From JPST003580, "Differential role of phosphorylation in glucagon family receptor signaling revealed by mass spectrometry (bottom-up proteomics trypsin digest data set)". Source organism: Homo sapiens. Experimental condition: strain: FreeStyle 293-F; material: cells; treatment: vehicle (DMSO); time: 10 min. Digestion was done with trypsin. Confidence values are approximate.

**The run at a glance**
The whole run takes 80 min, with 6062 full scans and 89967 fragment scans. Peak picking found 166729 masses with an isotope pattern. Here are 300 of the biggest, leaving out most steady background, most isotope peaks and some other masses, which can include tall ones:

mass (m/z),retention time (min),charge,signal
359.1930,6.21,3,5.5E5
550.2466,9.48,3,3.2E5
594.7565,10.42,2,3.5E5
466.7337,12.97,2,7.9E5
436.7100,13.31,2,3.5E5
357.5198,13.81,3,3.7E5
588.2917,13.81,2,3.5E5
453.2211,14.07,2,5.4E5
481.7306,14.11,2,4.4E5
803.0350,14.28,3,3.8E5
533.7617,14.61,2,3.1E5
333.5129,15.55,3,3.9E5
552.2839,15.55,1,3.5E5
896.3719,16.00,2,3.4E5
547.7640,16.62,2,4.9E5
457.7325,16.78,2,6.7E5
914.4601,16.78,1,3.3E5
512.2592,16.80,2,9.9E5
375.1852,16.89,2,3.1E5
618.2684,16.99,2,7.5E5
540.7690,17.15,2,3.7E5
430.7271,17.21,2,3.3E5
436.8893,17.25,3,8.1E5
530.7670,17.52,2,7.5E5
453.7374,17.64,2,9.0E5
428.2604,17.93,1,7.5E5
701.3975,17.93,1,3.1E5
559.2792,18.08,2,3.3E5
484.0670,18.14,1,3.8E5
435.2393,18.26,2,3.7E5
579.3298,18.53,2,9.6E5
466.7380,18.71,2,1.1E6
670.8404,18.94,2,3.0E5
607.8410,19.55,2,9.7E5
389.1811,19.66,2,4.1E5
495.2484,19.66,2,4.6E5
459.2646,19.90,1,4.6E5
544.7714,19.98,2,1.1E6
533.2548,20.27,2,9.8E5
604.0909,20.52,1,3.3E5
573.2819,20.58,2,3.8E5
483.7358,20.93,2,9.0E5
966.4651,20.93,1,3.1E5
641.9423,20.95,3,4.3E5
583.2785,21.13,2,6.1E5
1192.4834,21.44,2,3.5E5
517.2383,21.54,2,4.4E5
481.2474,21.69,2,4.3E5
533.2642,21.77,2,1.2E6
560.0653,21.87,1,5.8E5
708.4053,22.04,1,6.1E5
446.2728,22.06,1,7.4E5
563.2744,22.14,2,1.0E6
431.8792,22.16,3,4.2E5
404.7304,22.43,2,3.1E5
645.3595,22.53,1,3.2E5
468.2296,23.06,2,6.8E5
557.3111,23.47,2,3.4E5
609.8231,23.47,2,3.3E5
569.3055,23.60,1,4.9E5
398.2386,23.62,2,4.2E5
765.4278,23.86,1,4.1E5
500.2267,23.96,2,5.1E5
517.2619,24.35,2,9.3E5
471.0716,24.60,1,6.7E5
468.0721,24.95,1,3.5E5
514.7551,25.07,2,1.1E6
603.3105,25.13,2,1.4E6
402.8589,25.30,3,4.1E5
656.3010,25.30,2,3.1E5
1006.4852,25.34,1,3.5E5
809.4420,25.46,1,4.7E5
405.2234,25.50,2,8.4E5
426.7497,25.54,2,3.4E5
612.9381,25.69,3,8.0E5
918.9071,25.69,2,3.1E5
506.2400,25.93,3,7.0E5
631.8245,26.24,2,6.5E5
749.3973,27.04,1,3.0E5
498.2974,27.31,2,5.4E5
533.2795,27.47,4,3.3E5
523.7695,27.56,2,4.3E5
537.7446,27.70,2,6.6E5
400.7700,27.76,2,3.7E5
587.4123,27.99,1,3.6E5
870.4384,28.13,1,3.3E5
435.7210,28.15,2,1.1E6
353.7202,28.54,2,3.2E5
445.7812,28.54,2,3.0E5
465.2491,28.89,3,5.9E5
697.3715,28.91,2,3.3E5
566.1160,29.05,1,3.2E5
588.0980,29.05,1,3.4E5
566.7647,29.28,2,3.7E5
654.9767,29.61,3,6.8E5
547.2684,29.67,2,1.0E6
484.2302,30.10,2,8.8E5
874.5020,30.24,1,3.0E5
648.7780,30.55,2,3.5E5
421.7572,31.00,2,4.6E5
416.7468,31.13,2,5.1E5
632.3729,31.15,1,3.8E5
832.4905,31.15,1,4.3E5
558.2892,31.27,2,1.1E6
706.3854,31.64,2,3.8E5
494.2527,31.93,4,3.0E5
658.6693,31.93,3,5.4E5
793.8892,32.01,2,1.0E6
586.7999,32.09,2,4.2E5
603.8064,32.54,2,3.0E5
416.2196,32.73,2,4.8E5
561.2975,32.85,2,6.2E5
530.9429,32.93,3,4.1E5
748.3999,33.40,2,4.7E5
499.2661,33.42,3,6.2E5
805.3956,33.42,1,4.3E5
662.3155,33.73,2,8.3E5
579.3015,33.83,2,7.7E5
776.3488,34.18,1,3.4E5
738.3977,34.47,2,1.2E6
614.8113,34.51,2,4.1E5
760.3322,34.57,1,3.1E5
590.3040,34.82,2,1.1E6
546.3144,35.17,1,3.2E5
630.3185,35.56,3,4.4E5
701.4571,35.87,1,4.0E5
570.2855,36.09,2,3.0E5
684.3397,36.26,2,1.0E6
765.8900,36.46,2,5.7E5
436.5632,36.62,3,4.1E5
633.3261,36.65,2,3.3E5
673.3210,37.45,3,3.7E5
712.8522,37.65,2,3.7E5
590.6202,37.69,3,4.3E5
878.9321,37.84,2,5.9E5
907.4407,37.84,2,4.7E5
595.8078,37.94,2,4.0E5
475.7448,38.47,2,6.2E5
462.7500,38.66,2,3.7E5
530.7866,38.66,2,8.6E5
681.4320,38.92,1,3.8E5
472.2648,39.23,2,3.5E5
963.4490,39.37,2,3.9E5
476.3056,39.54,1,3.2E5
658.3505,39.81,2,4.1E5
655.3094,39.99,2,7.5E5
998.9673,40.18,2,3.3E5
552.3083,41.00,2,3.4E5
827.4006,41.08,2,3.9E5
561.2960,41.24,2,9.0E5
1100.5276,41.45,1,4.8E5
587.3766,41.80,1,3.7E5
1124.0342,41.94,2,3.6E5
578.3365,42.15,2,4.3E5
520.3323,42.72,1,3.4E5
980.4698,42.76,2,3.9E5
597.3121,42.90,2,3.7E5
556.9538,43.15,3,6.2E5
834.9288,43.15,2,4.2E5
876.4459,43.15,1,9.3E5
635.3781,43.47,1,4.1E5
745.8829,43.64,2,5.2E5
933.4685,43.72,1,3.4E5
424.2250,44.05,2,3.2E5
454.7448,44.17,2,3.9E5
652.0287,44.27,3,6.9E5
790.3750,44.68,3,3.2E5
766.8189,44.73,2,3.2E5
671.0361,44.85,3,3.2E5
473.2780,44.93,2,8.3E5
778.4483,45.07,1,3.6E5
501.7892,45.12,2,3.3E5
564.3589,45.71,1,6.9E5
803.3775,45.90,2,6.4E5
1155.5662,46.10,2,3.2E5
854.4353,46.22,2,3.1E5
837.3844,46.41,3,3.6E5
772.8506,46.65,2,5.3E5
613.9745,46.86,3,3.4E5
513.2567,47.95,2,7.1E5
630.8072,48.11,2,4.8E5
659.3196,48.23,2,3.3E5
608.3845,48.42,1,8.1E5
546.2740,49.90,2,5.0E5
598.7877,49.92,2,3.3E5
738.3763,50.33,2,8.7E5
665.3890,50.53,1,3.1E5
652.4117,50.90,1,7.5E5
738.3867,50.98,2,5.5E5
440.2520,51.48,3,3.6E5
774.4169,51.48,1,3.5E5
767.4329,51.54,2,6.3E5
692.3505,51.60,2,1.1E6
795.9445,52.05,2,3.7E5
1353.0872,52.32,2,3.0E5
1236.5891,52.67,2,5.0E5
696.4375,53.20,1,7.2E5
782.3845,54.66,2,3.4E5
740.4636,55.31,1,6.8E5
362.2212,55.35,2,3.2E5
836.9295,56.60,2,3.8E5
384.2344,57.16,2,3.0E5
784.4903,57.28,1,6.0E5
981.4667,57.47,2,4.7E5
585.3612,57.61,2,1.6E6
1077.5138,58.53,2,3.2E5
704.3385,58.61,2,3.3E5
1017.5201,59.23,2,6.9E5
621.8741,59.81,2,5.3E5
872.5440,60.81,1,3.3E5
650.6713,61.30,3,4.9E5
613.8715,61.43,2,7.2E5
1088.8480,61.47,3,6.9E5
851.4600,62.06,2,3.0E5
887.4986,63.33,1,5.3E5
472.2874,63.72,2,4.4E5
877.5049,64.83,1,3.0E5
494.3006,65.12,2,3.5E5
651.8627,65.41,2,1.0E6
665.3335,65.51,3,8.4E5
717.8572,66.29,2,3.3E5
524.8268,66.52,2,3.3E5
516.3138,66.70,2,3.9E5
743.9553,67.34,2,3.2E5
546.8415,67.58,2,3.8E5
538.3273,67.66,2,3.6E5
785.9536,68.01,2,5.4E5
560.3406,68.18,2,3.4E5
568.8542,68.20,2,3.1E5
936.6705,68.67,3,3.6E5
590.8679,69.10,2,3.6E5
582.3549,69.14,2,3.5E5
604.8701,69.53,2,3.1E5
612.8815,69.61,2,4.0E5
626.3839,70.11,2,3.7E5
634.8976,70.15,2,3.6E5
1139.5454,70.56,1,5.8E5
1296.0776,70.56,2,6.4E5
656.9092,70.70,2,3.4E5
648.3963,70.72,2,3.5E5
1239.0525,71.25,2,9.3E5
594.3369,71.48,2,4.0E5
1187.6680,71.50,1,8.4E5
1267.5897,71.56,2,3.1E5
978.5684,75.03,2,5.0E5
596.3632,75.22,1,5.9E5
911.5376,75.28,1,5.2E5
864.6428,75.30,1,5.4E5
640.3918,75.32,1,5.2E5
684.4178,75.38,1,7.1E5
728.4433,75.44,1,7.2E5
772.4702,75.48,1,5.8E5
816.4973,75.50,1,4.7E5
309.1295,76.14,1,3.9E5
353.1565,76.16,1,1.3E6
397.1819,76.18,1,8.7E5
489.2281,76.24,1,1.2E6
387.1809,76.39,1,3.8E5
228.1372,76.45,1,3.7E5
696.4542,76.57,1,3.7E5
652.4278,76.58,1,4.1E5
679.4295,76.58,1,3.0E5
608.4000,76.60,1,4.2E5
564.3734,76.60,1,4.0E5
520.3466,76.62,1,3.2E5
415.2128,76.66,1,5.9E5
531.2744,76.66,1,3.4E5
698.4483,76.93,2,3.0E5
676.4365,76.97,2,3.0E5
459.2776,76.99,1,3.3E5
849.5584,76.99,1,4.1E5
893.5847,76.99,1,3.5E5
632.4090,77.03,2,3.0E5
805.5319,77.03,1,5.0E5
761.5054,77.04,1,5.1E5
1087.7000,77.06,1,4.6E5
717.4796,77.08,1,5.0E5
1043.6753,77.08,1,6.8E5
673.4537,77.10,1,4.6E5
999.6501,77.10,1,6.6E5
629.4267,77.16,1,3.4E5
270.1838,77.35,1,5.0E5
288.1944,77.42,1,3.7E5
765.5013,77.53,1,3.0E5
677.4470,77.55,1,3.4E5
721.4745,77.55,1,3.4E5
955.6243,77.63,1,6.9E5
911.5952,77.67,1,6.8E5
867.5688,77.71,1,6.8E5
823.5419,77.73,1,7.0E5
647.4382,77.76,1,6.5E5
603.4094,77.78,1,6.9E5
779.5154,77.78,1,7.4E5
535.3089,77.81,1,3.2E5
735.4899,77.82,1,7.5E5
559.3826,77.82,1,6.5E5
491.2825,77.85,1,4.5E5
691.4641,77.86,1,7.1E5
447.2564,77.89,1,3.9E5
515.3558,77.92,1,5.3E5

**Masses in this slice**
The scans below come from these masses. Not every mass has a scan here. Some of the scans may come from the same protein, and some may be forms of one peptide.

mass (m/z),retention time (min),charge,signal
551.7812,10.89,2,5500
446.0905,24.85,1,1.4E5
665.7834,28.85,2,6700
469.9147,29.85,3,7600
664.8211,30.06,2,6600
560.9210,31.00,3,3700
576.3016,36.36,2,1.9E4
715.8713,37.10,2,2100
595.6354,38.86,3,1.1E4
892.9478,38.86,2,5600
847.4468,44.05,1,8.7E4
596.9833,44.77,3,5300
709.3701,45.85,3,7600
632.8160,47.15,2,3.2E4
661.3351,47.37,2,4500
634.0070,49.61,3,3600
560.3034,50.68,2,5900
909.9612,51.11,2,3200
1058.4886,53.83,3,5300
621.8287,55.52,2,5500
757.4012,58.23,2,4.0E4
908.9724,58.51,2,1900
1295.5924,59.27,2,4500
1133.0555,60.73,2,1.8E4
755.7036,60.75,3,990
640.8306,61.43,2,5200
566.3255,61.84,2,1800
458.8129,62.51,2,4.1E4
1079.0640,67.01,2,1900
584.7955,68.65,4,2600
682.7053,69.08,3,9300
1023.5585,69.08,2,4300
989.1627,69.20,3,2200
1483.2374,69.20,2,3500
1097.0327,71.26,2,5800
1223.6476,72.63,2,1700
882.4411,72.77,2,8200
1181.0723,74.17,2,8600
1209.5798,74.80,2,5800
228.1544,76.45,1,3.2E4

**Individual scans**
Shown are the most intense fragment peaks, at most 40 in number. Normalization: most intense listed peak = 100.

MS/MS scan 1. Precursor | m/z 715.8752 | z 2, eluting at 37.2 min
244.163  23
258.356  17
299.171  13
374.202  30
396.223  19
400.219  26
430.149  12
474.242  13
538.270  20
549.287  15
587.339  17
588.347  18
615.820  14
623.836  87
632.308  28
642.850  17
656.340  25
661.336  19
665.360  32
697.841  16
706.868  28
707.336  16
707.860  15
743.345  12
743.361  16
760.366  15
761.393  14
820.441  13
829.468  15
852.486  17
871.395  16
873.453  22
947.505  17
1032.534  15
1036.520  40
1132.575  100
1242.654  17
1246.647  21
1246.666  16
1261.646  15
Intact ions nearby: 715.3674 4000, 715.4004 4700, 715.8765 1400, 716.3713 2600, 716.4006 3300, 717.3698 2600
Peak assignments: 244.16 -> y2, 587.34 -> y5, 829.47 -> y7, 1132.58 -> y10, 299.17 -> b2, 400.22 -> b3, 706.87 -> prec-18^2+
First choice: (cam)-LQTSDELLTEPK (35%); another sequence or form (65%)
From: RAD50-interacting protein 1 (RINT1, Q6NUQ1), if the peptide is right

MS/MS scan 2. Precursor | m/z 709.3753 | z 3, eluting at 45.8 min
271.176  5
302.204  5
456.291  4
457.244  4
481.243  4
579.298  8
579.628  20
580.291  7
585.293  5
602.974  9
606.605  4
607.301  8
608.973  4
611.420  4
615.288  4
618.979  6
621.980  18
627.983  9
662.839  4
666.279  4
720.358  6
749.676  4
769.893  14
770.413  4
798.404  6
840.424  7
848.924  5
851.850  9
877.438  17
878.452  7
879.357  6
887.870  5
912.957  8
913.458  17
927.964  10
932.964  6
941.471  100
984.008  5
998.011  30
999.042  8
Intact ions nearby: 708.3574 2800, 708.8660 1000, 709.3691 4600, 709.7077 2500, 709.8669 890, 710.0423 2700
Peak assignments: 302.20 -> y3, 456.29 -> b4, 662.84 -> b11^2+, 720.36 -> b12^2+, 769.89 -> b13^2+, 798.40 -> b14^2+, 848.92 -> b15^2+, 877.44 -> b16^2+, 912.96 -> b17^2+, 941.47 -> b18^2+, 998.01 -> b19^2+, 913.46 -> b17^2+ isotope
First choice: IVSRPEELREDDVGTGAGLL (99%)
From: T-complex protein 1 subunit gamma (CCT3, P49368)

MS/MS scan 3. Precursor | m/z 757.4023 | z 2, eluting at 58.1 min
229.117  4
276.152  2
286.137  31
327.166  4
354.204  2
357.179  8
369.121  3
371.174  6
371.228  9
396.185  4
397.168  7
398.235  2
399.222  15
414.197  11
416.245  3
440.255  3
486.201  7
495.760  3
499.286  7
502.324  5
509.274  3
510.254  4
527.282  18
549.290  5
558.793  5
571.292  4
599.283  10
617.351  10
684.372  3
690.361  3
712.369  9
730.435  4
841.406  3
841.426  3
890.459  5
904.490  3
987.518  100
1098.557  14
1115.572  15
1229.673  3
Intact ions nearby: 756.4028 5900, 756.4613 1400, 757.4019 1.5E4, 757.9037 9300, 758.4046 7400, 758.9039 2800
Peak assignments: no assignments
First choice: no reliable match

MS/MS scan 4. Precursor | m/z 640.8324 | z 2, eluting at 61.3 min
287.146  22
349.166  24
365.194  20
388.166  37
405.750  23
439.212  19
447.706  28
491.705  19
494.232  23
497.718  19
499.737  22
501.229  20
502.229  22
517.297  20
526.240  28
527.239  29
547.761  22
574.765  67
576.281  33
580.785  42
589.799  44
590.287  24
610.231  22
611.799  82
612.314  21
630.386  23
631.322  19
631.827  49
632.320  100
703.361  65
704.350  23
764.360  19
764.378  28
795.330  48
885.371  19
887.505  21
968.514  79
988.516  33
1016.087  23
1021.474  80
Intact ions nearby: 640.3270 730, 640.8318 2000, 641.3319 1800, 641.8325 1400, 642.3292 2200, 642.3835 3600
Peak assignments: 517.30 -> y4, 632.32 -> y5, 703.36 -> y6, 764.36 -> b7, 1021.47 -> b9, 631.32 -> b6-18, 631.83 -> prec-18^2+
First choice: VSFIMADEQLK (60%); another sequence or form (40%)
From: TELO2-interacting protein 1 homolog (TTI1, O43156), if the peptide is right

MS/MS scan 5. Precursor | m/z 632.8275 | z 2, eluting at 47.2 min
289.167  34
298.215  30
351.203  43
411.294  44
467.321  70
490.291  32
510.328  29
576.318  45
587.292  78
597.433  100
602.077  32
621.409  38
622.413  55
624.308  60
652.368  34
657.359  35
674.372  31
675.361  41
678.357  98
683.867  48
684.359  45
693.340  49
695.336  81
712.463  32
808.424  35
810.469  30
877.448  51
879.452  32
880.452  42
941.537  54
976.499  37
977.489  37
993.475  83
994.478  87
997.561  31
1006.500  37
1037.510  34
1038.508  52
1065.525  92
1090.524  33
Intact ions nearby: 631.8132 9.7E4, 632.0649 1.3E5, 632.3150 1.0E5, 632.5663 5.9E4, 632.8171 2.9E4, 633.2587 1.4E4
Peak assignments: 289.17 -> y2, 678.36 -> y5, 1037.51 -> y8, 587.29 -> b5, 976.50 -> b8, 1090.52 -> b9, 624.31 -> prec-17^2+
First choice: RAPFDLFENR (90%)
From: Heat shock protein HSP 90-alpha (HSP90AA1, P07900)

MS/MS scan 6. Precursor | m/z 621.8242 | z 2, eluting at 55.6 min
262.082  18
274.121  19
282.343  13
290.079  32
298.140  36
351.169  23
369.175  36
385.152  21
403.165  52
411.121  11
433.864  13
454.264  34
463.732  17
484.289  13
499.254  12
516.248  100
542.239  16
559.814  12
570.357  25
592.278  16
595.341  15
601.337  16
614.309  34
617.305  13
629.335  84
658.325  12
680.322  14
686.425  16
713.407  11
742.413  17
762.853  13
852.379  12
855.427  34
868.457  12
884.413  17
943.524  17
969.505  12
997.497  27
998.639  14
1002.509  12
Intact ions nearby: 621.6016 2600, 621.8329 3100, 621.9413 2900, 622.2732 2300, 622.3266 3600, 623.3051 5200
Peak assignments: 614.31 -> y6, 274.12 -> b2, 403.17 -> b3, 516.25 -> b4, 629.34 -> b5, 855.43 -> b7, 997.50 -> b9, 499.25 -> y5-18, 385.15 -> b3-18, 601.34 -> a5, 969.51 -> a9, 290.08 -> int(C(cam)E), 298.14 -> int(PEA), 369.18 -> int(PEAA)
First choice: IC(cam)ELLPEAAIN (99%)
From: Importin subunit beta-1 (KPNB1, Q14974)

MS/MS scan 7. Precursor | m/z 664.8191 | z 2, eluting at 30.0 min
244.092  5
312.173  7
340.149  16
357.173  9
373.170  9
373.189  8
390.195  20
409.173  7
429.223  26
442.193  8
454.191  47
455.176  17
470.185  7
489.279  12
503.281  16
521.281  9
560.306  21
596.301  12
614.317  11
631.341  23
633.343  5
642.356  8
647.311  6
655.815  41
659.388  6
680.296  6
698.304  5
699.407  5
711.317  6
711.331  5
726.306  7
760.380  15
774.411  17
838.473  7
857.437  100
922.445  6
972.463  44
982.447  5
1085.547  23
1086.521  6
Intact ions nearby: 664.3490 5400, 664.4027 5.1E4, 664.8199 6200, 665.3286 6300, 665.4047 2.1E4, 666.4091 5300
Peak assignments: 390.20 -> y3, 503.28 -> y4, 631.34 -> y5, 760.38 -> y6, 857.44 -> y7, 429.22 -> y7^2+, 972.46 -> y8, 1085.55 -> y9, 244.09 -> b2, 357.17 -> b3, 698.30 -> b6, 373.17 -> y3-17, 614.32 -> y5-17, 340.15 -> b3-17, 454.19 -> b4-18, 455.18 -> b4-17, 680.30 -> b6-18, 655.82 -> prec-18^2+, 470.19 -> int(DPEQ), 596.30 -> int(PEQLQ), 711.33 -> int(PEQLQD)
First choice: QDIDPEQLQDK (99%)
From: Importin subunit beta-1 (KPNB1, Q14974)

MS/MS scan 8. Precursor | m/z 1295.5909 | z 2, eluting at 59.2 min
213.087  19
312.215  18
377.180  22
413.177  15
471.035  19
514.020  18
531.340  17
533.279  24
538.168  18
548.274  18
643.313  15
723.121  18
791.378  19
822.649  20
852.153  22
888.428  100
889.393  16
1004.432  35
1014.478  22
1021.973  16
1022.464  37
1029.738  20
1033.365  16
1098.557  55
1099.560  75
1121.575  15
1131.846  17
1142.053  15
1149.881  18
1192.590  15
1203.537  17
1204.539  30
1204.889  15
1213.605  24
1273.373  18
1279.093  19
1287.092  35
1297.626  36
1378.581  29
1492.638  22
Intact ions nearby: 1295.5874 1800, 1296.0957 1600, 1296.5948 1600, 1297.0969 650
Peak assignments: 377.18 -> y4, 533.28 -> y5, 791.38 -> y7, 888.43 -> y8, 1098.56 -> y10, 1021.97 -> y18^2+, 1203.54 -> y21^2+, 548.27 -> b5, 889.39 -> b8, 1004.43 -> b9, 1378.58 -> b12, 1492.64 -> b13, 1204.54 -> b22-17^2+, 1287.09 -> prec-17^2+, 213.09 -> int(PD), 1099.56 -> y10 isotope
First choice: AIFDTPDEDPNYNPLPEERPGGF (90%)
From: Derlin-2 (DERL2, Q9GZP9)

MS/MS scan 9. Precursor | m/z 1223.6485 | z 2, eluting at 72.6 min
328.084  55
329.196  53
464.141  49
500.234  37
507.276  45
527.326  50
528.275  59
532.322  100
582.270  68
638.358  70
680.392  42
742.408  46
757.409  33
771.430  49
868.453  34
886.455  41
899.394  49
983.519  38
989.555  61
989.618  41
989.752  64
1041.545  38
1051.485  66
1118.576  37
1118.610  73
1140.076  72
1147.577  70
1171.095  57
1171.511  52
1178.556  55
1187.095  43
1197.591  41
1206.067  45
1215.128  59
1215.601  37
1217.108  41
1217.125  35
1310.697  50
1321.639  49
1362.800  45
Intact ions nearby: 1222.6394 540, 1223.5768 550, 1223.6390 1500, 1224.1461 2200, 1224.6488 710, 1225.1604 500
Peak assignments: 532.32 -> y4, 989.56 -> y8, 1118.61 -> y9, 757.41 -> b7, 886.46 -> b8, 1215.60 -> b11, 638.36 -> b6-18, 868.45 -> b8-18, 1197.59 -> b11-18, 1310.70 -> b12-18, 1215.13 -> prec-17^2+
First choice: EVLNSITELSEIEPNVFLRPF (85%); another sequence or form (15%)
From: Golgi-specific brefeldin A-resistance guanine nucleotide exchange factor 1 (GBF1, Q92538)

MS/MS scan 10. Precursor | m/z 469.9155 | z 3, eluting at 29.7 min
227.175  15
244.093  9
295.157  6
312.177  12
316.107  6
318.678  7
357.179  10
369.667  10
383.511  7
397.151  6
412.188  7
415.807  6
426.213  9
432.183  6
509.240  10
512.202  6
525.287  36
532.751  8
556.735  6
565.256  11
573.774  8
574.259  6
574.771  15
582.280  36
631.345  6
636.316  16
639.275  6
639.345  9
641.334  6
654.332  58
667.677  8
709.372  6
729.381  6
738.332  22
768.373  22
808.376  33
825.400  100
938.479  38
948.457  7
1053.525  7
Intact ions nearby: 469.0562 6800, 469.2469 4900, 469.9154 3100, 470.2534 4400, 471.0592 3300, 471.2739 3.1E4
Peak assignments: 312.18 -> y2, 525.29 -> y4, 654.33 -> y5, 768.37 -> y6, 825.40 -> y7, 938.48 -> y8, 227.18 -> b2, 636.32 -> y5-18, 808.38 -> y7-17, 582.28 -> y10-18^2+, 244.09 -> int(EN), 357.18 -> int(LEN)
First choice: LLENLGNENVHR (99%)
From: Importin subunit beta-1 (KPNB1, Q14974)

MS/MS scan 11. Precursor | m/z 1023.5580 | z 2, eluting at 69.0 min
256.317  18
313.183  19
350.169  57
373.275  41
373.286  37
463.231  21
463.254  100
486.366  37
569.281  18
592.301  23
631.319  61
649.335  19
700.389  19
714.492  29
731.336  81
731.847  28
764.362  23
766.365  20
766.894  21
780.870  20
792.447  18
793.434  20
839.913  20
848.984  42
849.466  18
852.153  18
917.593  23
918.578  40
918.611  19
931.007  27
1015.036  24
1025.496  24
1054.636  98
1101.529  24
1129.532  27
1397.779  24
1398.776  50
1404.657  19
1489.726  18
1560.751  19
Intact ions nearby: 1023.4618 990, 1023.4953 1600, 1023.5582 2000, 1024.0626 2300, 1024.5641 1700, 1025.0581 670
Peak assignments: 373.29 -> y3, 486.37 -> y4, 917.59 -> y9, 1054.64 -> y10, 1397.78 -> y13, 792.45 -> y14^2+, 848.98 -> y15^2+, 350.17 -> b3, 463.25 -> b4, 649.34 -> b5, 764.36 -> b6, 1129.53 -> b9, 1404.66 -> b12, 731.34 -> b13^2+, 1560.75 -> b14, 780.87 -> b14^2+, 631.32 -> b5-18, 1101.53 -> a9, 1015.04 -> prec-17^2+, 463.23 -> int(YLW)
First choice: SVYLWDLDHGFAGVILIK (99%)
From: F-actin-capping protein subunit beta (CAPZB, P47756)

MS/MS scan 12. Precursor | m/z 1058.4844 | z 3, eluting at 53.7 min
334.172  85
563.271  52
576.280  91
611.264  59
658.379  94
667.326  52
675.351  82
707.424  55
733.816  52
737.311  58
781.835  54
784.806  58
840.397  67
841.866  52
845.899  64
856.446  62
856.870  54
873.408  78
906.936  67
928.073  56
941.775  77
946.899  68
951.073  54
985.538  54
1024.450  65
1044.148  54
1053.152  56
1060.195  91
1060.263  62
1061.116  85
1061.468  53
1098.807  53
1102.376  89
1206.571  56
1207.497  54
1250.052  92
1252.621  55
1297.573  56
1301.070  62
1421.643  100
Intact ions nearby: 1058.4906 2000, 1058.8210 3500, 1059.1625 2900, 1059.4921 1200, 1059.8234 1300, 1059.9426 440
Peak assignments: 658.38 -> y5, 873.41 -> y15^2+, 1250.05 -> y22^2+, 675.35 -> b5, 1297.57 -> y23-18^2+
First choice: FWEVISDEHGIDPTGTYH(cam)GDSDLQLER (15%); FWEVISDEHGIDPTGTYHGD(cam)SDLQLER (5%); FWEVISDEHGIDPTGTYHGDSD(cam)LQLER (5%); another sequence or form (75%)
Localization is not certain.
From: Tubulin beta-4B chain (TUBB4B, P68371) (or a close relative), if the peptide is right

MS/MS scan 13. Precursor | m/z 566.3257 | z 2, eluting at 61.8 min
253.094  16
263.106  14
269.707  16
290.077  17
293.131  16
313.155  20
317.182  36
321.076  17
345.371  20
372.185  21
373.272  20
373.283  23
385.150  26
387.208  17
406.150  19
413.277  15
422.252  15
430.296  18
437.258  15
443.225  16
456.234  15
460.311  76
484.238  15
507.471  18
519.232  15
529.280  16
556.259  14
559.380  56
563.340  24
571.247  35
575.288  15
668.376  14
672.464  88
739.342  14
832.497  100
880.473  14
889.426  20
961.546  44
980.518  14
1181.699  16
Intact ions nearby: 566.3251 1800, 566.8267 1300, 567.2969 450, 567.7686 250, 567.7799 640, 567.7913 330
Peak assignments: 373.28 -> y3, 460.31 -> y4, 559.38 -> y5, 672.46 -> y6, 832.50 -> y7, 961.55 -> y8, 413.28 -> int(LVSI)
First choice: GLEC(cam)LVSILK (99%)
From: Brefeldin A-inhibited guanine nucleotide-exchange protein 1 (ARFGEF1, Q9Y6D6) (or a close relative)

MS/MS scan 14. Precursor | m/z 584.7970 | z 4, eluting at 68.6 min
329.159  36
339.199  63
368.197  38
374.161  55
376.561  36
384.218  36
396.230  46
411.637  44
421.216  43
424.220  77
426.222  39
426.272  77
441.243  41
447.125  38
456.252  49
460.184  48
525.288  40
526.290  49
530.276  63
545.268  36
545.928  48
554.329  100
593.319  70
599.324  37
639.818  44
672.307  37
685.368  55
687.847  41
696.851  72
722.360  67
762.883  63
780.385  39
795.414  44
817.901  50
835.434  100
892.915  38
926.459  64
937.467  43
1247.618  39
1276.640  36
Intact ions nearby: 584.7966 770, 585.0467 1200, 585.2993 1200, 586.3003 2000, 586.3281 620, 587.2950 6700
Peak assignments: 456.25 -> y4, 593.32 -> y5, 722.36 -> y6, 835.43 -> y7, 525.29 -> y9^2+, 696.85 -> y12^2+, 384.22 -> b4, 441.24 -> b5, 554.33 -> b6, 685.37 -> b7, 368.20 -> y3-17, 1276.64 -> y11-17, 687.85 -> y12-18^2+, 817.90 -> y14-17^2+, 424.22 -> b5-17, 795.41 -> b8-18, 926.46 -> b9-18
First choice: QAALGIMQMVEDTLIEHAHTK (99%)
From: Insulin-degrading enzyme (IDE, P14735)

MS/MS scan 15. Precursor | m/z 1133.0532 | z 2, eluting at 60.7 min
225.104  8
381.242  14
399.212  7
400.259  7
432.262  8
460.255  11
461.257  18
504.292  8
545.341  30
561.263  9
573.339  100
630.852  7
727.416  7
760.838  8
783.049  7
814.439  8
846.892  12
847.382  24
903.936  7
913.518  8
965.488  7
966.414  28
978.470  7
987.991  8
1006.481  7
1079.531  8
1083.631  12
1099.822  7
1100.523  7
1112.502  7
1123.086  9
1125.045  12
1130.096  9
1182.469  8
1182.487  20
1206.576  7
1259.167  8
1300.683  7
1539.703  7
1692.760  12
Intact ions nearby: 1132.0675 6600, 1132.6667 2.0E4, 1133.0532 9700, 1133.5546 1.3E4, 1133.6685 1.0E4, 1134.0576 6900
Peak assignments: 966.41 -> y8, 1182.49 -> y10, 1692.76 -> y16, 846.89 -> y16^2+, 460.26 -> b5, 573.34 -> b6, 727.42 -> b8, 814.44 -> b9, 913.52 -> b10, 1083.63 -> b12, 760.84 -> y14-18^2+, 432.26 -> a5
First choice: AAGLFLPGSVGITDPC(cam)ESGNFR (90%)
From: Interleukin enhancer-binding factor 2 (ILF2, Q12905)

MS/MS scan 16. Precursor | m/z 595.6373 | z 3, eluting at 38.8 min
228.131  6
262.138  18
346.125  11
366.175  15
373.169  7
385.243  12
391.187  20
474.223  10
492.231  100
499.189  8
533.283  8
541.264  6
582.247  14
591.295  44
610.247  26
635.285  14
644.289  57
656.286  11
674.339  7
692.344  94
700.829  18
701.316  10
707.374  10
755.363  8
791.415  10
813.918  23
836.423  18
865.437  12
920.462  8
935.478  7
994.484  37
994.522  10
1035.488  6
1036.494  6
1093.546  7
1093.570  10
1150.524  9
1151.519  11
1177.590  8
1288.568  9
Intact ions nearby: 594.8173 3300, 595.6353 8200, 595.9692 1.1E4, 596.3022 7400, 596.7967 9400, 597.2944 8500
Peak assignments: 262.14 -> y2, 391.19 -> y3, 492.23 -> y4, 591.30 -> y5, 692.34 -> y6, 791.42 -> y7, 920.46 -> y8, 1035.49 -> y9, 1150.52 -> y10, 644.29 -> y11^2+, 700.83 -> y12^2+, 813.92 -> y14^2+, 385.24 -> b4, 865.44 -> b8, 994.48 -> b9, 1093.55 -> b10, 373.17 -> y3-18, 474.22 -> y4-18, 674.34 -> y6-18, 635.29 -> y11-18^2+, 346.13 -> int(TED), 366.18 -> int(LHD), 1036.49 -> y9 isotope, 1151.52 -> y10 isotope
First choice: SALILHDDEVTVTEDK (99%)
From: Large ribosomal subunit protein P1 (RPLP1, P05386)

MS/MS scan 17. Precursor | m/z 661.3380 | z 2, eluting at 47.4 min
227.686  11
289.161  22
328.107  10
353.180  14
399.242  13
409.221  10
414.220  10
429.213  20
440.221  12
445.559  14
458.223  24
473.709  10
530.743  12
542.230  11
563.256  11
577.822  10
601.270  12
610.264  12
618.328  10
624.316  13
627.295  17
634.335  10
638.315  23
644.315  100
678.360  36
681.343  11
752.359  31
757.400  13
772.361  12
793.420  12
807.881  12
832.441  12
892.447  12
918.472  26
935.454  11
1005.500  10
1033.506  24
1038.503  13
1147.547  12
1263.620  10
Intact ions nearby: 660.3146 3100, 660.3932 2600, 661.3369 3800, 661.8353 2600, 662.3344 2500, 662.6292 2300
Peak assignments: no assignments
First choice: unassigned

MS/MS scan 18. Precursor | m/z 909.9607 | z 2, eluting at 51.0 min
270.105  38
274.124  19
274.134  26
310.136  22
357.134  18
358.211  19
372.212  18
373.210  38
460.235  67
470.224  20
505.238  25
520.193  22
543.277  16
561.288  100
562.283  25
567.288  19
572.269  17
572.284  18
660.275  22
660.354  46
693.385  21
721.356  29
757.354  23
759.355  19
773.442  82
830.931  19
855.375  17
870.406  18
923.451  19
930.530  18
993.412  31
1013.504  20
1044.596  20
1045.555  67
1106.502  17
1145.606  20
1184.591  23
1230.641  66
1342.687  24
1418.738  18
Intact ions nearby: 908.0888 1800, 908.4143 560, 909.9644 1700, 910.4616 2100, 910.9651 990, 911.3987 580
Peak assignments: 460.24 -> y4, 561.29 -> y5, 660.35 -> y6, 773.44 -> y7, 1230.64 -> y11, 1418.74 -> y13, 830.93 -> y15^2+, 543.28 -> y5-18, 270.11 -> b3-18, 470.22 -> b5-18, 757.35 -> b7-18
First choice: ASEISTWDGVIVTPSEK (90%)
From: Interleukin enhancer-binding factor 2 (ILF2, Q12905)

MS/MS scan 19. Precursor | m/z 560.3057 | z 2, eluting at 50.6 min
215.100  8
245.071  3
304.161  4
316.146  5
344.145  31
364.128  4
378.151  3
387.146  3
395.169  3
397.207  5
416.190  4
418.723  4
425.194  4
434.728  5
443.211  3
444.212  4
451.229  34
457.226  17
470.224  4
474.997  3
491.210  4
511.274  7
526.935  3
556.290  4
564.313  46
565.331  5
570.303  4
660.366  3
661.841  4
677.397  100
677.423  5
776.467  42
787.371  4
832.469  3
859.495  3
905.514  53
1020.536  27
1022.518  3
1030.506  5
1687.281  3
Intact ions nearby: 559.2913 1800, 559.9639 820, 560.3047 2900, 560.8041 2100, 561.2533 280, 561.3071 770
Peak assignments: 304.16 -> y2, 451.23 -> y3, 564.31 -> y4, 677.40 -> y5, 776.47 -> y6, 905.51 -> y7, 1020.54 -> y8, 215.10 -> b2, 344.15 -> b3, 443.21 -> b4, 660.37 -> y5-17, 316.15 -> a3, 457.23 -> int(DEVL)
First choice: VDEVLLFER (99%)
From: RAD50-interacting protein 1 (RINT1, Q6NUQ1)

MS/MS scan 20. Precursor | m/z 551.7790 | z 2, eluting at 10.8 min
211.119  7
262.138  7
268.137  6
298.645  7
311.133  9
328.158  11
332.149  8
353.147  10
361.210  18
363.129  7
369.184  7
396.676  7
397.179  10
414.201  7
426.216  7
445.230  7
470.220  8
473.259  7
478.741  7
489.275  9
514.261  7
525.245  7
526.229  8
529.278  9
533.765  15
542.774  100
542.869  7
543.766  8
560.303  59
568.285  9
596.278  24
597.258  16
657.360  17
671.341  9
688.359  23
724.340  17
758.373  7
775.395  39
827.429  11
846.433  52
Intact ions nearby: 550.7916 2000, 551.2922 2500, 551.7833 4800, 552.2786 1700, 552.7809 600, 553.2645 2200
Peak assignments: 262.14 -> y2, 361.21 -> y3, 489.28 -> y4, 560.30 -> y5, 688.36 -> y6, 775.40 -> y7, 846.43 -> y8, 328.16 -> b3, 671.34 -> y6-17, 758.37 -> y7-17, 478.74 -> y9-18^2+, 311.13 -> b3-17, 397.18 -> b4-18, 525.25 -> b5-18, 526.23 -> b5-17, 596.28 -> b6-18, 597.26 -> b6-17, 724.34 -> b7-18, 542.77 -> prec-18^2+, 414.20 -> int(AQVD)
First choice: QQASQAQVDK (99%)
From: Importin subunit beta-1 (KPNB1, Q14974)

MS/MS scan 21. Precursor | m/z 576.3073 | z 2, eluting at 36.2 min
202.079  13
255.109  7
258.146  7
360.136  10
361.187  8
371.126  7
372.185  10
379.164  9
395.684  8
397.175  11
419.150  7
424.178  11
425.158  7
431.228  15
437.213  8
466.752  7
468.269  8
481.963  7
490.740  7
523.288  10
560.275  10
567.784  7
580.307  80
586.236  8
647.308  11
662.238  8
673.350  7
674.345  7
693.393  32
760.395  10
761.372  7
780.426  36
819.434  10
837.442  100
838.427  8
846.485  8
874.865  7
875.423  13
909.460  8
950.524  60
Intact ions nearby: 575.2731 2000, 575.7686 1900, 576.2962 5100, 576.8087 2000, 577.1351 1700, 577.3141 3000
Peak assignments: 693.39 -> y5, 780.43 -> y6, 837.44 -> y7, 950.52 -> y8, 202.08 -> b3, 372.19 -> b5, 819.43 -> y7-18, 466.75 -> y8-18^2+, 567.78 -> prec-17^2+
First choice: GSGLGSYLLER (80%); another sequence or form (20%)
From: Tubulin gamma-1 chain (TUBG1, P23258) (or a close relative), if the peptide is right

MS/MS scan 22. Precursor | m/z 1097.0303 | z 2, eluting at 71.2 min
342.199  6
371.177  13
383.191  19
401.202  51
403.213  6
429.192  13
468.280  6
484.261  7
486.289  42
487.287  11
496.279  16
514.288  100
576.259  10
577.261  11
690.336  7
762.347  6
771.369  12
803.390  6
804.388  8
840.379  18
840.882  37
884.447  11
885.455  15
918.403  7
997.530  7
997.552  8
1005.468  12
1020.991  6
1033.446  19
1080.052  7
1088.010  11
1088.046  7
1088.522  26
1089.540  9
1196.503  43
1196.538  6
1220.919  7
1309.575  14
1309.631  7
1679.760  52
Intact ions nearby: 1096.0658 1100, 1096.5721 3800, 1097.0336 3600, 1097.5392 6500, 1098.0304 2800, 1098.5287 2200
Peak assignments: 429.19 -> y3, 576.26 -> y4, 803.39 -> y6, 918.40 -> y7, 1033.45 -> y8, 1196.50 -> y9, 1309.58 -> y10, 1679.76 -> y13, 840.38 -> y13^2+, 401.20 -> b4, 514.29 -> b5, 771.37 -> b7, 884.45 -> b8, 997.53 -> b9, 383.19 -> b4-18, 496.28 -> b5-18, 486.29 -> a5, 1088.01 -> prec-18^2+, 1088.52 -> prec-17^2+, 371.18 -> int(IPC(cam)), 484.26 -> int(IPC(cam)L), 762.35 -> int(PC(cam)LLYD)
First choice: LATDIPC(cam)LLYDDNLFC(cam)HL (99%)
From: RAD50-interacting protein 1 (RINT1, Q6NUQ1)

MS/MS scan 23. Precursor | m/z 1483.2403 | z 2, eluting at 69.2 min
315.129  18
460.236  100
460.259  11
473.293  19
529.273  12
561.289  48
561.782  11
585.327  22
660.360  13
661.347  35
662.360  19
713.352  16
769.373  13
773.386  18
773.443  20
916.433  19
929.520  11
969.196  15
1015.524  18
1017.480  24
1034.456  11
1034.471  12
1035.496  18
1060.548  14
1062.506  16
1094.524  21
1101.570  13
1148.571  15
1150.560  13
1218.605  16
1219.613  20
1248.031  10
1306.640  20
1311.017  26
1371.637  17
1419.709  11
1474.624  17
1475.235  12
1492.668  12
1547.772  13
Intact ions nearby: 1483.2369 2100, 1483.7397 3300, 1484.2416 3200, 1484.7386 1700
Relative to scan 18, the neutral mass is about 1146.56 Da heavier. Shared peaks include that scan's y4, y5, y6 and y7.
Peak assignments: 460.24 -> y4, 561.29 -> y5, 660.36 -> y6, 773.44 -> y7, 929.52 -> y9, 713.35 -> b7, 1034.47 -> b10, 1218.61 -> b12, 1547.77 -> b15, 315.13 -> int(GQE), 1219.61 -> b12 isotope
First choice: ILGQEGDASYLASEISTWDGVIVTPSEK (90%)
From: Interleukin enhancer-binding factor 2 (ILF2, Q12905)

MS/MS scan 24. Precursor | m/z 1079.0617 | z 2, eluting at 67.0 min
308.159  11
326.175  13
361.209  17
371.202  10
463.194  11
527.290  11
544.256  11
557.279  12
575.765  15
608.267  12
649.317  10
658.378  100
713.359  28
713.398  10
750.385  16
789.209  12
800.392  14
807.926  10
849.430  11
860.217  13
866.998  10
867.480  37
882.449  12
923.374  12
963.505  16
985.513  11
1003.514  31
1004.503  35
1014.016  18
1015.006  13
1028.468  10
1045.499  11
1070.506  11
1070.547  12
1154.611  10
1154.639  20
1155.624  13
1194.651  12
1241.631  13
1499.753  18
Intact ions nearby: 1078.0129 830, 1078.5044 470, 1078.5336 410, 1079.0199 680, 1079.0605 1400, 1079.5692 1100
Peak assignments: 361.21 -> y3, 658.38 -> y6, 1003.51 -> y10, 713.36 -> b6, 800.39 -> b7, 1154.61 -> b10, 1241.63 -> b11, 1499.75 -> b14, 750.39 -> b14^2+, 849.43 -> b16^2+, 985.51 -> y10-18, 1004.50 -> b19-18^2+, 1070.55 -> prec-17^2+, 1155.62 -> b10 isotope
First choice: SIFHEVSQLISSGNPTVQTL (90%)
From: Exportin-4 (XPO4, Q9C0E2)

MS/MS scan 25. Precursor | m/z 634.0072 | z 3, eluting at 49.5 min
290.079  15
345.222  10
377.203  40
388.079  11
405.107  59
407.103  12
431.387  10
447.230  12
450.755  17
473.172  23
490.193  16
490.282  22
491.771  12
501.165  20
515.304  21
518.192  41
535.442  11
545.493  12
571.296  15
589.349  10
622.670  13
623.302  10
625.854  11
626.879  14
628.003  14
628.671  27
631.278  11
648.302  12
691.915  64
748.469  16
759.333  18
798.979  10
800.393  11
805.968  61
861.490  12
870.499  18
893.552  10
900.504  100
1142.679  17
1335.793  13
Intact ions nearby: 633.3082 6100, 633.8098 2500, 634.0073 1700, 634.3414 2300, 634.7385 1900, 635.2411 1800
Peak assignments: 377.20 -> y3, 490.28 -> y4, 589.35 -> y5, 900.50 -> y8, 450.76 -> y8^2+, 691.92 -> y12^2+, 748.47 -> y13^2+, 805.97 -> y14^2+, 870.50 -> y15^2+, 290.08 -> b2, 405.11 -> b3, 518.19 -> b4, 631.28 -> b5, 759.33 -> b6, 861.49 -> y15-18^2+, 490.19 -> a4, 628.00 -> prec-18^3+
First choice: C(cam)EDIIQLKPDVVITEK (99%)
From: T-complex protein 1 subunit gamma (CCT3, P49368)

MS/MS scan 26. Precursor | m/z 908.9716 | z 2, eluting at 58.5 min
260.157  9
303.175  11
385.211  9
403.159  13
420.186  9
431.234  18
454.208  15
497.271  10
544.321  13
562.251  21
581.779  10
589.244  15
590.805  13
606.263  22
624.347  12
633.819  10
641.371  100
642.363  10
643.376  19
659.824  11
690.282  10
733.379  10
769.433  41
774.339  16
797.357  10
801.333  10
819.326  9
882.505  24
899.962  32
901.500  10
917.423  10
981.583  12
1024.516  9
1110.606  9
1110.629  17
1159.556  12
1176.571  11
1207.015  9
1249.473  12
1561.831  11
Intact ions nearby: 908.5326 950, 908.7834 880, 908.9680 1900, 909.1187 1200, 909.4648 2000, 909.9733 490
Peak assignments: 303.18 -> y2, 431.23 -> y3, 544.32 -> y4, 641.37 -> y5, 769.43 -> y6, 882.51 -> y7, 981.58 -> y8, 1110.63 -> y9, 420.19 -> b3, 606.26 -> b4, 1176.57 -> b9, 624.35 -> y5-17, 403.16 -> b3-17, 589.24 -> b4-17, 690.28 -> b5-17, 819.33 -> b6-17, 917.42 -> b7-18, 1159.56 -> b9-17, 899.96 -> prec-18^2+
First choice: QQYWTEVLQPLQQR (99%)
From: Exportin-4 (XPO4, Q9C0E2)

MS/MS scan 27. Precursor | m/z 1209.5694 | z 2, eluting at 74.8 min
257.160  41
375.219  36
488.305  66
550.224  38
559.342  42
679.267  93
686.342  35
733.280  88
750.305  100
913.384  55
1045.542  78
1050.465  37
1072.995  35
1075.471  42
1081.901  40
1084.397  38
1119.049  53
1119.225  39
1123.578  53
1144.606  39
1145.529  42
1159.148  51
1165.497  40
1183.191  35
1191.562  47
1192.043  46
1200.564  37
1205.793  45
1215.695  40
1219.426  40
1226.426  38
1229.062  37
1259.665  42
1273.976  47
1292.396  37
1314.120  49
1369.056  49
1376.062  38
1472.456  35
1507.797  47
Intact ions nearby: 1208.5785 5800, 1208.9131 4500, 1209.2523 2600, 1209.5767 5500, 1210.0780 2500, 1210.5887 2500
Peak assignments: 375.22 -> y3, 488.31 -> y4, 559.34 -> y5, 1045.54 -> y9, 1144.61 -> y10, 550.22 -> b4, 679.27 -> b5, 750.31 -> b6, 733.28 -> b6-17, 1200.56 -> prec-18^2+
First choice: (cam)-YTNNEAYFDVVEEIDAIIDK (40%); another sequence or form (60%)
From: AP-3 complex subunit mu-1 (AP3M1, Q9Y2T2), if the peptide is right

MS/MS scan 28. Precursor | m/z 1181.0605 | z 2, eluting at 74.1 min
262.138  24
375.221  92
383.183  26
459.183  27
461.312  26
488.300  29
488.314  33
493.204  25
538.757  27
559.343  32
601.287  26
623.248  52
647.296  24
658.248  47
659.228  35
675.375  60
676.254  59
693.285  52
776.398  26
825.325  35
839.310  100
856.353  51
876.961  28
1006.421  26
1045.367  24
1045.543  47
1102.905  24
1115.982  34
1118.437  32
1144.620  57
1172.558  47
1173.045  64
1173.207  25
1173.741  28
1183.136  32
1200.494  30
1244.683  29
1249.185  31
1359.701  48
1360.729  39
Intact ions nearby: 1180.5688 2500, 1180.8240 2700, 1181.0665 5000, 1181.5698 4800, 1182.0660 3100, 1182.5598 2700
Peak assignments: 262.14 -> y2, 375.22 -> y3, 488.31 -> y4, 559.34 -> y5, 1045.54 -> y9, 1144.62 -> y10, 493.20 -> b4, 693.29 -> b6, 856.35 -> b7, 1118.44 -> b9, 676.25 -> b6-17, 839.31 -> b7-17, 1200.49 -> b10-17, 1172.56 -> prec-17^2+, 459.18 -> int(TNNE)
First choice: YTNNEAYFDVVEEIDAIIDK (99%)
From: AP-3 complex subunit mu-1 (AP3M1, Q9Y2T2)

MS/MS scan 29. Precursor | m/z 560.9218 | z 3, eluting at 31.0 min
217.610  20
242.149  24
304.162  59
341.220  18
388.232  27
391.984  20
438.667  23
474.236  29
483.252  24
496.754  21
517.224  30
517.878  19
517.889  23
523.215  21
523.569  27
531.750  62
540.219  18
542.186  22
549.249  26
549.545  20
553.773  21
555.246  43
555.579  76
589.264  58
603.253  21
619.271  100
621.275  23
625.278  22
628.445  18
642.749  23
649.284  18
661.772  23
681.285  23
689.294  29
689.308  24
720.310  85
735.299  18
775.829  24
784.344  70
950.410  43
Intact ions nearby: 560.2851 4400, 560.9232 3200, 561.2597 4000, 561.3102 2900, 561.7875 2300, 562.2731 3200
Peak assignments: 304.16 -> y2, 619.27 -> y5, 720.31 -> y12^2+, 784.34 -> y13^2+, 242.15 -> b2, 341.22 -> b3, 661.77 -> y11-18^2+, 775.83 -> y13-17^2+, 555.25 -> prec-17^3+, 555.58 -> prec-17^3+ isotope
First choice: IQVLQQQADDAEER + a calcium ion in place of two protons (+37.947 Da) (site open) (35%); another sequence or form (65%)
From: Isoform 2 of Tropomyosin alpha-3 chain (TPM3, P06753-2) (or a close relative), if the peptide is right

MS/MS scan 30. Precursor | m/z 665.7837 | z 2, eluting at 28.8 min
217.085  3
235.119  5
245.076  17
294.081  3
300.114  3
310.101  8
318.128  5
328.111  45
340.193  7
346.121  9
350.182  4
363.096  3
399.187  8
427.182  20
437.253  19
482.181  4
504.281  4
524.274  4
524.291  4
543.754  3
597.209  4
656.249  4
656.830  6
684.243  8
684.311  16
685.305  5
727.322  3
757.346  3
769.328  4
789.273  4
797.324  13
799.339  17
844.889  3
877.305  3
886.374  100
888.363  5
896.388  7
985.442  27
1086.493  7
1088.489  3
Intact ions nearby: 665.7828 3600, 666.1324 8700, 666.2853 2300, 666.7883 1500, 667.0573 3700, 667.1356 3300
Peak assignments: 340.19 -> y3, 437.25 -> y4, 524.29 -> y5, 684.31 -> y6, 799.34 -> y7, 886.37 -> y8, 985.44 -> y9, 1086.49 -> y10, 543.75 -> y10^2+, 245.08 -> b2, 346.12 -> b3, 328.11 -> b3-18, 427.18 -> b4-18, 789.27 -> b7-18, 217.09 -> a2, 318.13 -> a3, 235.12 -> int(PH), 363.10 -> int(SDC(cam)), 482.18 -> int(C(cam)SPH)
First choice: DETVSDC(cam)SPHIA (99%)
From: F-actin-capping protein subunit beta (CAPZB, P47756)

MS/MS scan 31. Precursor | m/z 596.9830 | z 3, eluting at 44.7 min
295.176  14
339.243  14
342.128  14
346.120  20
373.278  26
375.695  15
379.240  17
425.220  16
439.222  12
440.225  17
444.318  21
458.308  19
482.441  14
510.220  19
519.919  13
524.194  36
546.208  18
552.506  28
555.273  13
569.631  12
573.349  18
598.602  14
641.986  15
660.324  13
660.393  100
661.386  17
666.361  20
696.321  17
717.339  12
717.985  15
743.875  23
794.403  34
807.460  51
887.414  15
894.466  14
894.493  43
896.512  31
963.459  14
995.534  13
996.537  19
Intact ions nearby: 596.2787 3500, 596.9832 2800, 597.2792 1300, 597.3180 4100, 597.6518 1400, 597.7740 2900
Peak assignments: 373.28 -> y3, 444.32 -> y4, 660.39 -> y6, 807.46 -> y7, 894.49 -> y8, 995.53 -> y9, 794.40 -> b7, 660.32 -> y12-17^2+, 743.88 -> y14-18^2+, 439.22 -> b8-18^2+, 342.13 -> int(PDE), 510.22 -> int(PAPDE)
First choice: (cam)-VKPAPDETSFSEALLK (25%); VKPAPDE(cam)TSFSEALLK (5%); another sequence or form (70%)
Localization is not certain.
From: Interleukin enhancer-binding factor 2 (ILF2, Q12905), if the peptide is right

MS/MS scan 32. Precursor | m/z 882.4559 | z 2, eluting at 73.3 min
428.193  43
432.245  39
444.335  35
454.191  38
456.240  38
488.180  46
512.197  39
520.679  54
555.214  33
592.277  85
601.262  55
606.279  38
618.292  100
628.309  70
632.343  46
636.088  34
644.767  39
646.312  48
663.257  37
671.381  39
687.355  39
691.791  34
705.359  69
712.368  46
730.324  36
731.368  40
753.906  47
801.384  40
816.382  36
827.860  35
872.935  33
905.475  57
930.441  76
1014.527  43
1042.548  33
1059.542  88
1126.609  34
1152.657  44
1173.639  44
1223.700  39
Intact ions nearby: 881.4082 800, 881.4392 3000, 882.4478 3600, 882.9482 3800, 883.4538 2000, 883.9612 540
Peak assignments: 432.25 -> y4, 592.28 -> y5, 705.36 -> y6, 905.48 -> y8, 618.29 -> b5, 731.37 -> b6, 1059.54 -> b9, 687.36 -> y6-18, 601.26 -> b5-17
First choice: IQFNDLQSLLC(cam)ATLQ (90%)
From: Importin subunit beta-1 (KPNB1, Q14974)

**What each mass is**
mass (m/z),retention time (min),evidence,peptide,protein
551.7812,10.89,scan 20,QQASQAQVDK,KPNB1
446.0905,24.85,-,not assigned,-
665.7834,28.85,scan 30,DETVSDC(cam)SPHIA,CAPZB
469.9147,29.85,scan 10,LLENLGNENVHR,KPNB1
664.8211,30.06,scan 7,QDIDPEQLQDK,KPNB1
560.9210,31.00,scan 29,"IQVLQQQADDAEER, carrying a calcium ion in place of two protons (+37.947 Da) at an undetermined site (only a guess)","TPM3 (or a close relative), if the peptide is right"
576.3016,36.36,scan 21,GSGLGSYLLER (uncertain),"TUBG1 (or a close relative), if the peptide is right"
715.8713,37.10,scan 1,(cam)-LQTSDELLTEPK (only a guess),"RINT1, if the peptide is right"
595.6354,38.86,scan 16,SALILHDDEVTVTEDK,RPLP1
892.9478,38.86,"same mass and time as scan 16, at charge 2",SALILHDDEVTVTEDK,RPLP1
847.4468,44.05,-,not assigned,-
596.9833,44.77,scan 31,(cam)-VKPAPDETSFSEALLK (only a guess),"ILF2, if the peptide is right"
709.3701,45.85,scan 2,IVSRPEELREDDVGTGAGLL,CCT3
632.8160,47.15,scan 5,RAPFDLFENR,HSP90AA1
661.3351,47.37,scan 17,not assigned,-
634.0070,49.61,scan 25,C(cam)EDIIQLKPDVVITEK,CCT3
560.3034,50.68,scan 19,VDEVLLFER,RINT1
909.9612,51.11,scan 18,ASEISTWDGVIVTPSEK,ILF2
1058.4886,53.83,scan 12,FWEVISDEHGIDPTGTYH(cam)GDSDLQLER (only a guess),"TUBB4B (or a close relative), if the peptide is right"
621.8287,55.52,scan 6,IC(cam)ELLPEAAIN,KPNB1
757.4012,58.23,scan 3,not assigned,-
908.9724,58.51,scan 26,QQYWTEVLQPLQQR,XPO4
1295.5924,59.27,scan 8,AIFDTPDEDPNYNPLPEERPGGF,DERL2
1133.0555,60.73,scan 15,AAGLFLPGSVGITDPC(cam)ESGNFR,ILF2
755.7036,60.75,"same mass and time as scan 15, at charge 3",AAGLFLPGSVGITDPC(cam)ESGNFR,ILF2
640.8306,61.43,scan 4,VSFIMADEQLK (uncertain),"TTI1, if the peptide is right"
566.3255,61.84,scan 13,GLEC(cam)LVSILK,ARFGEF1 (or a close relative)
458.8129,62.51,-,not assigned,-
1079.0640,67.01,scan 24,SIFHEVSQLISSGNPTVQTL,XPO4
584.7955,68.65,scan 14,QAALGIMQMVEDTLIEHAHTK,IDE
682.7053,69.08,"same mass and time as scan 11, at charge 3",SVYLWDLDHGFAGVILIK,CAPZB
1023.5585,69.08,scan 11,SVYLWDLDHGFAGVILIK,CAPZB
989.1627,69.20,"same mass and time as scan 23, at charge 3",ILGQEGDASYLASEISTWDGVIVTPSEK,ILF2
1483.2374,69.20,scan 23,ILGQEGDASYLASEISTWDGVIVTPSEK,ILF2
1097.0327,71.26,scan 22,LATDIPC(cam)LLYDDNLFC(cam)HL,RINT1
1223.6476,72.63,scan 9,EVLNSITELSEIEPNVFLRPF,GBF1
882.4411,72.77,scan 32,IQFNDLQSLLC(cam)ATLQ,KPNB1
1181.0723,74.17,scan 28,YTNNEAYFDVVEEIDAIIDK,AP3M1
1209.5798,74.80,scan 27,(cam)-YTNNEAYFDVVEEIDAIIDK (only a guess),"AP3M1, if the peptide is right"
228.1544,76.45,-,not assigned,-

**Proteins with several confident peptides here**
- Scans 2 and 25: 2 peptides of T-complex protein 1 subunit gamma (CCT3, P49368). These scans cover residues 279-294 and 331-350 of its 545 residues.
- Scans 6, 7, 10, 20 and 32: 5 peptides of Importin subunit beta-1 (KPNB1, Q14974). These scans cover residues 159-169, 435-445, 575-589, 696-707 and 740-749 of its 876 residues.
- Scans 11 and 30: 2 peptides of F-actin-capping protein subunit beta (CAPZB, P47756). These scans cover residues 118-135 and 200-211 of its 272 residues.
- Scans 15, 18 and 23: 3 peptides of Interleukin enhancer-binding factor 2 (ILF2, Q12905). These scans cover residues 276-297 and 329-356 of its 390 residues. Scan 31 may belong here too.
- Scans 19 and 22: 2 peptides of RAD50-interacting protein 1 (RINT1, Q6NUQ1). These scans cover residues 384-410 of its 792 residues. Scan 1 may belong here too.
- Scans 24 and 26: 2 peptides of Exportin-4 (XPO4, Q9C0E2). These scans cover residues 136-155 and 769-782 of its 1151 residues.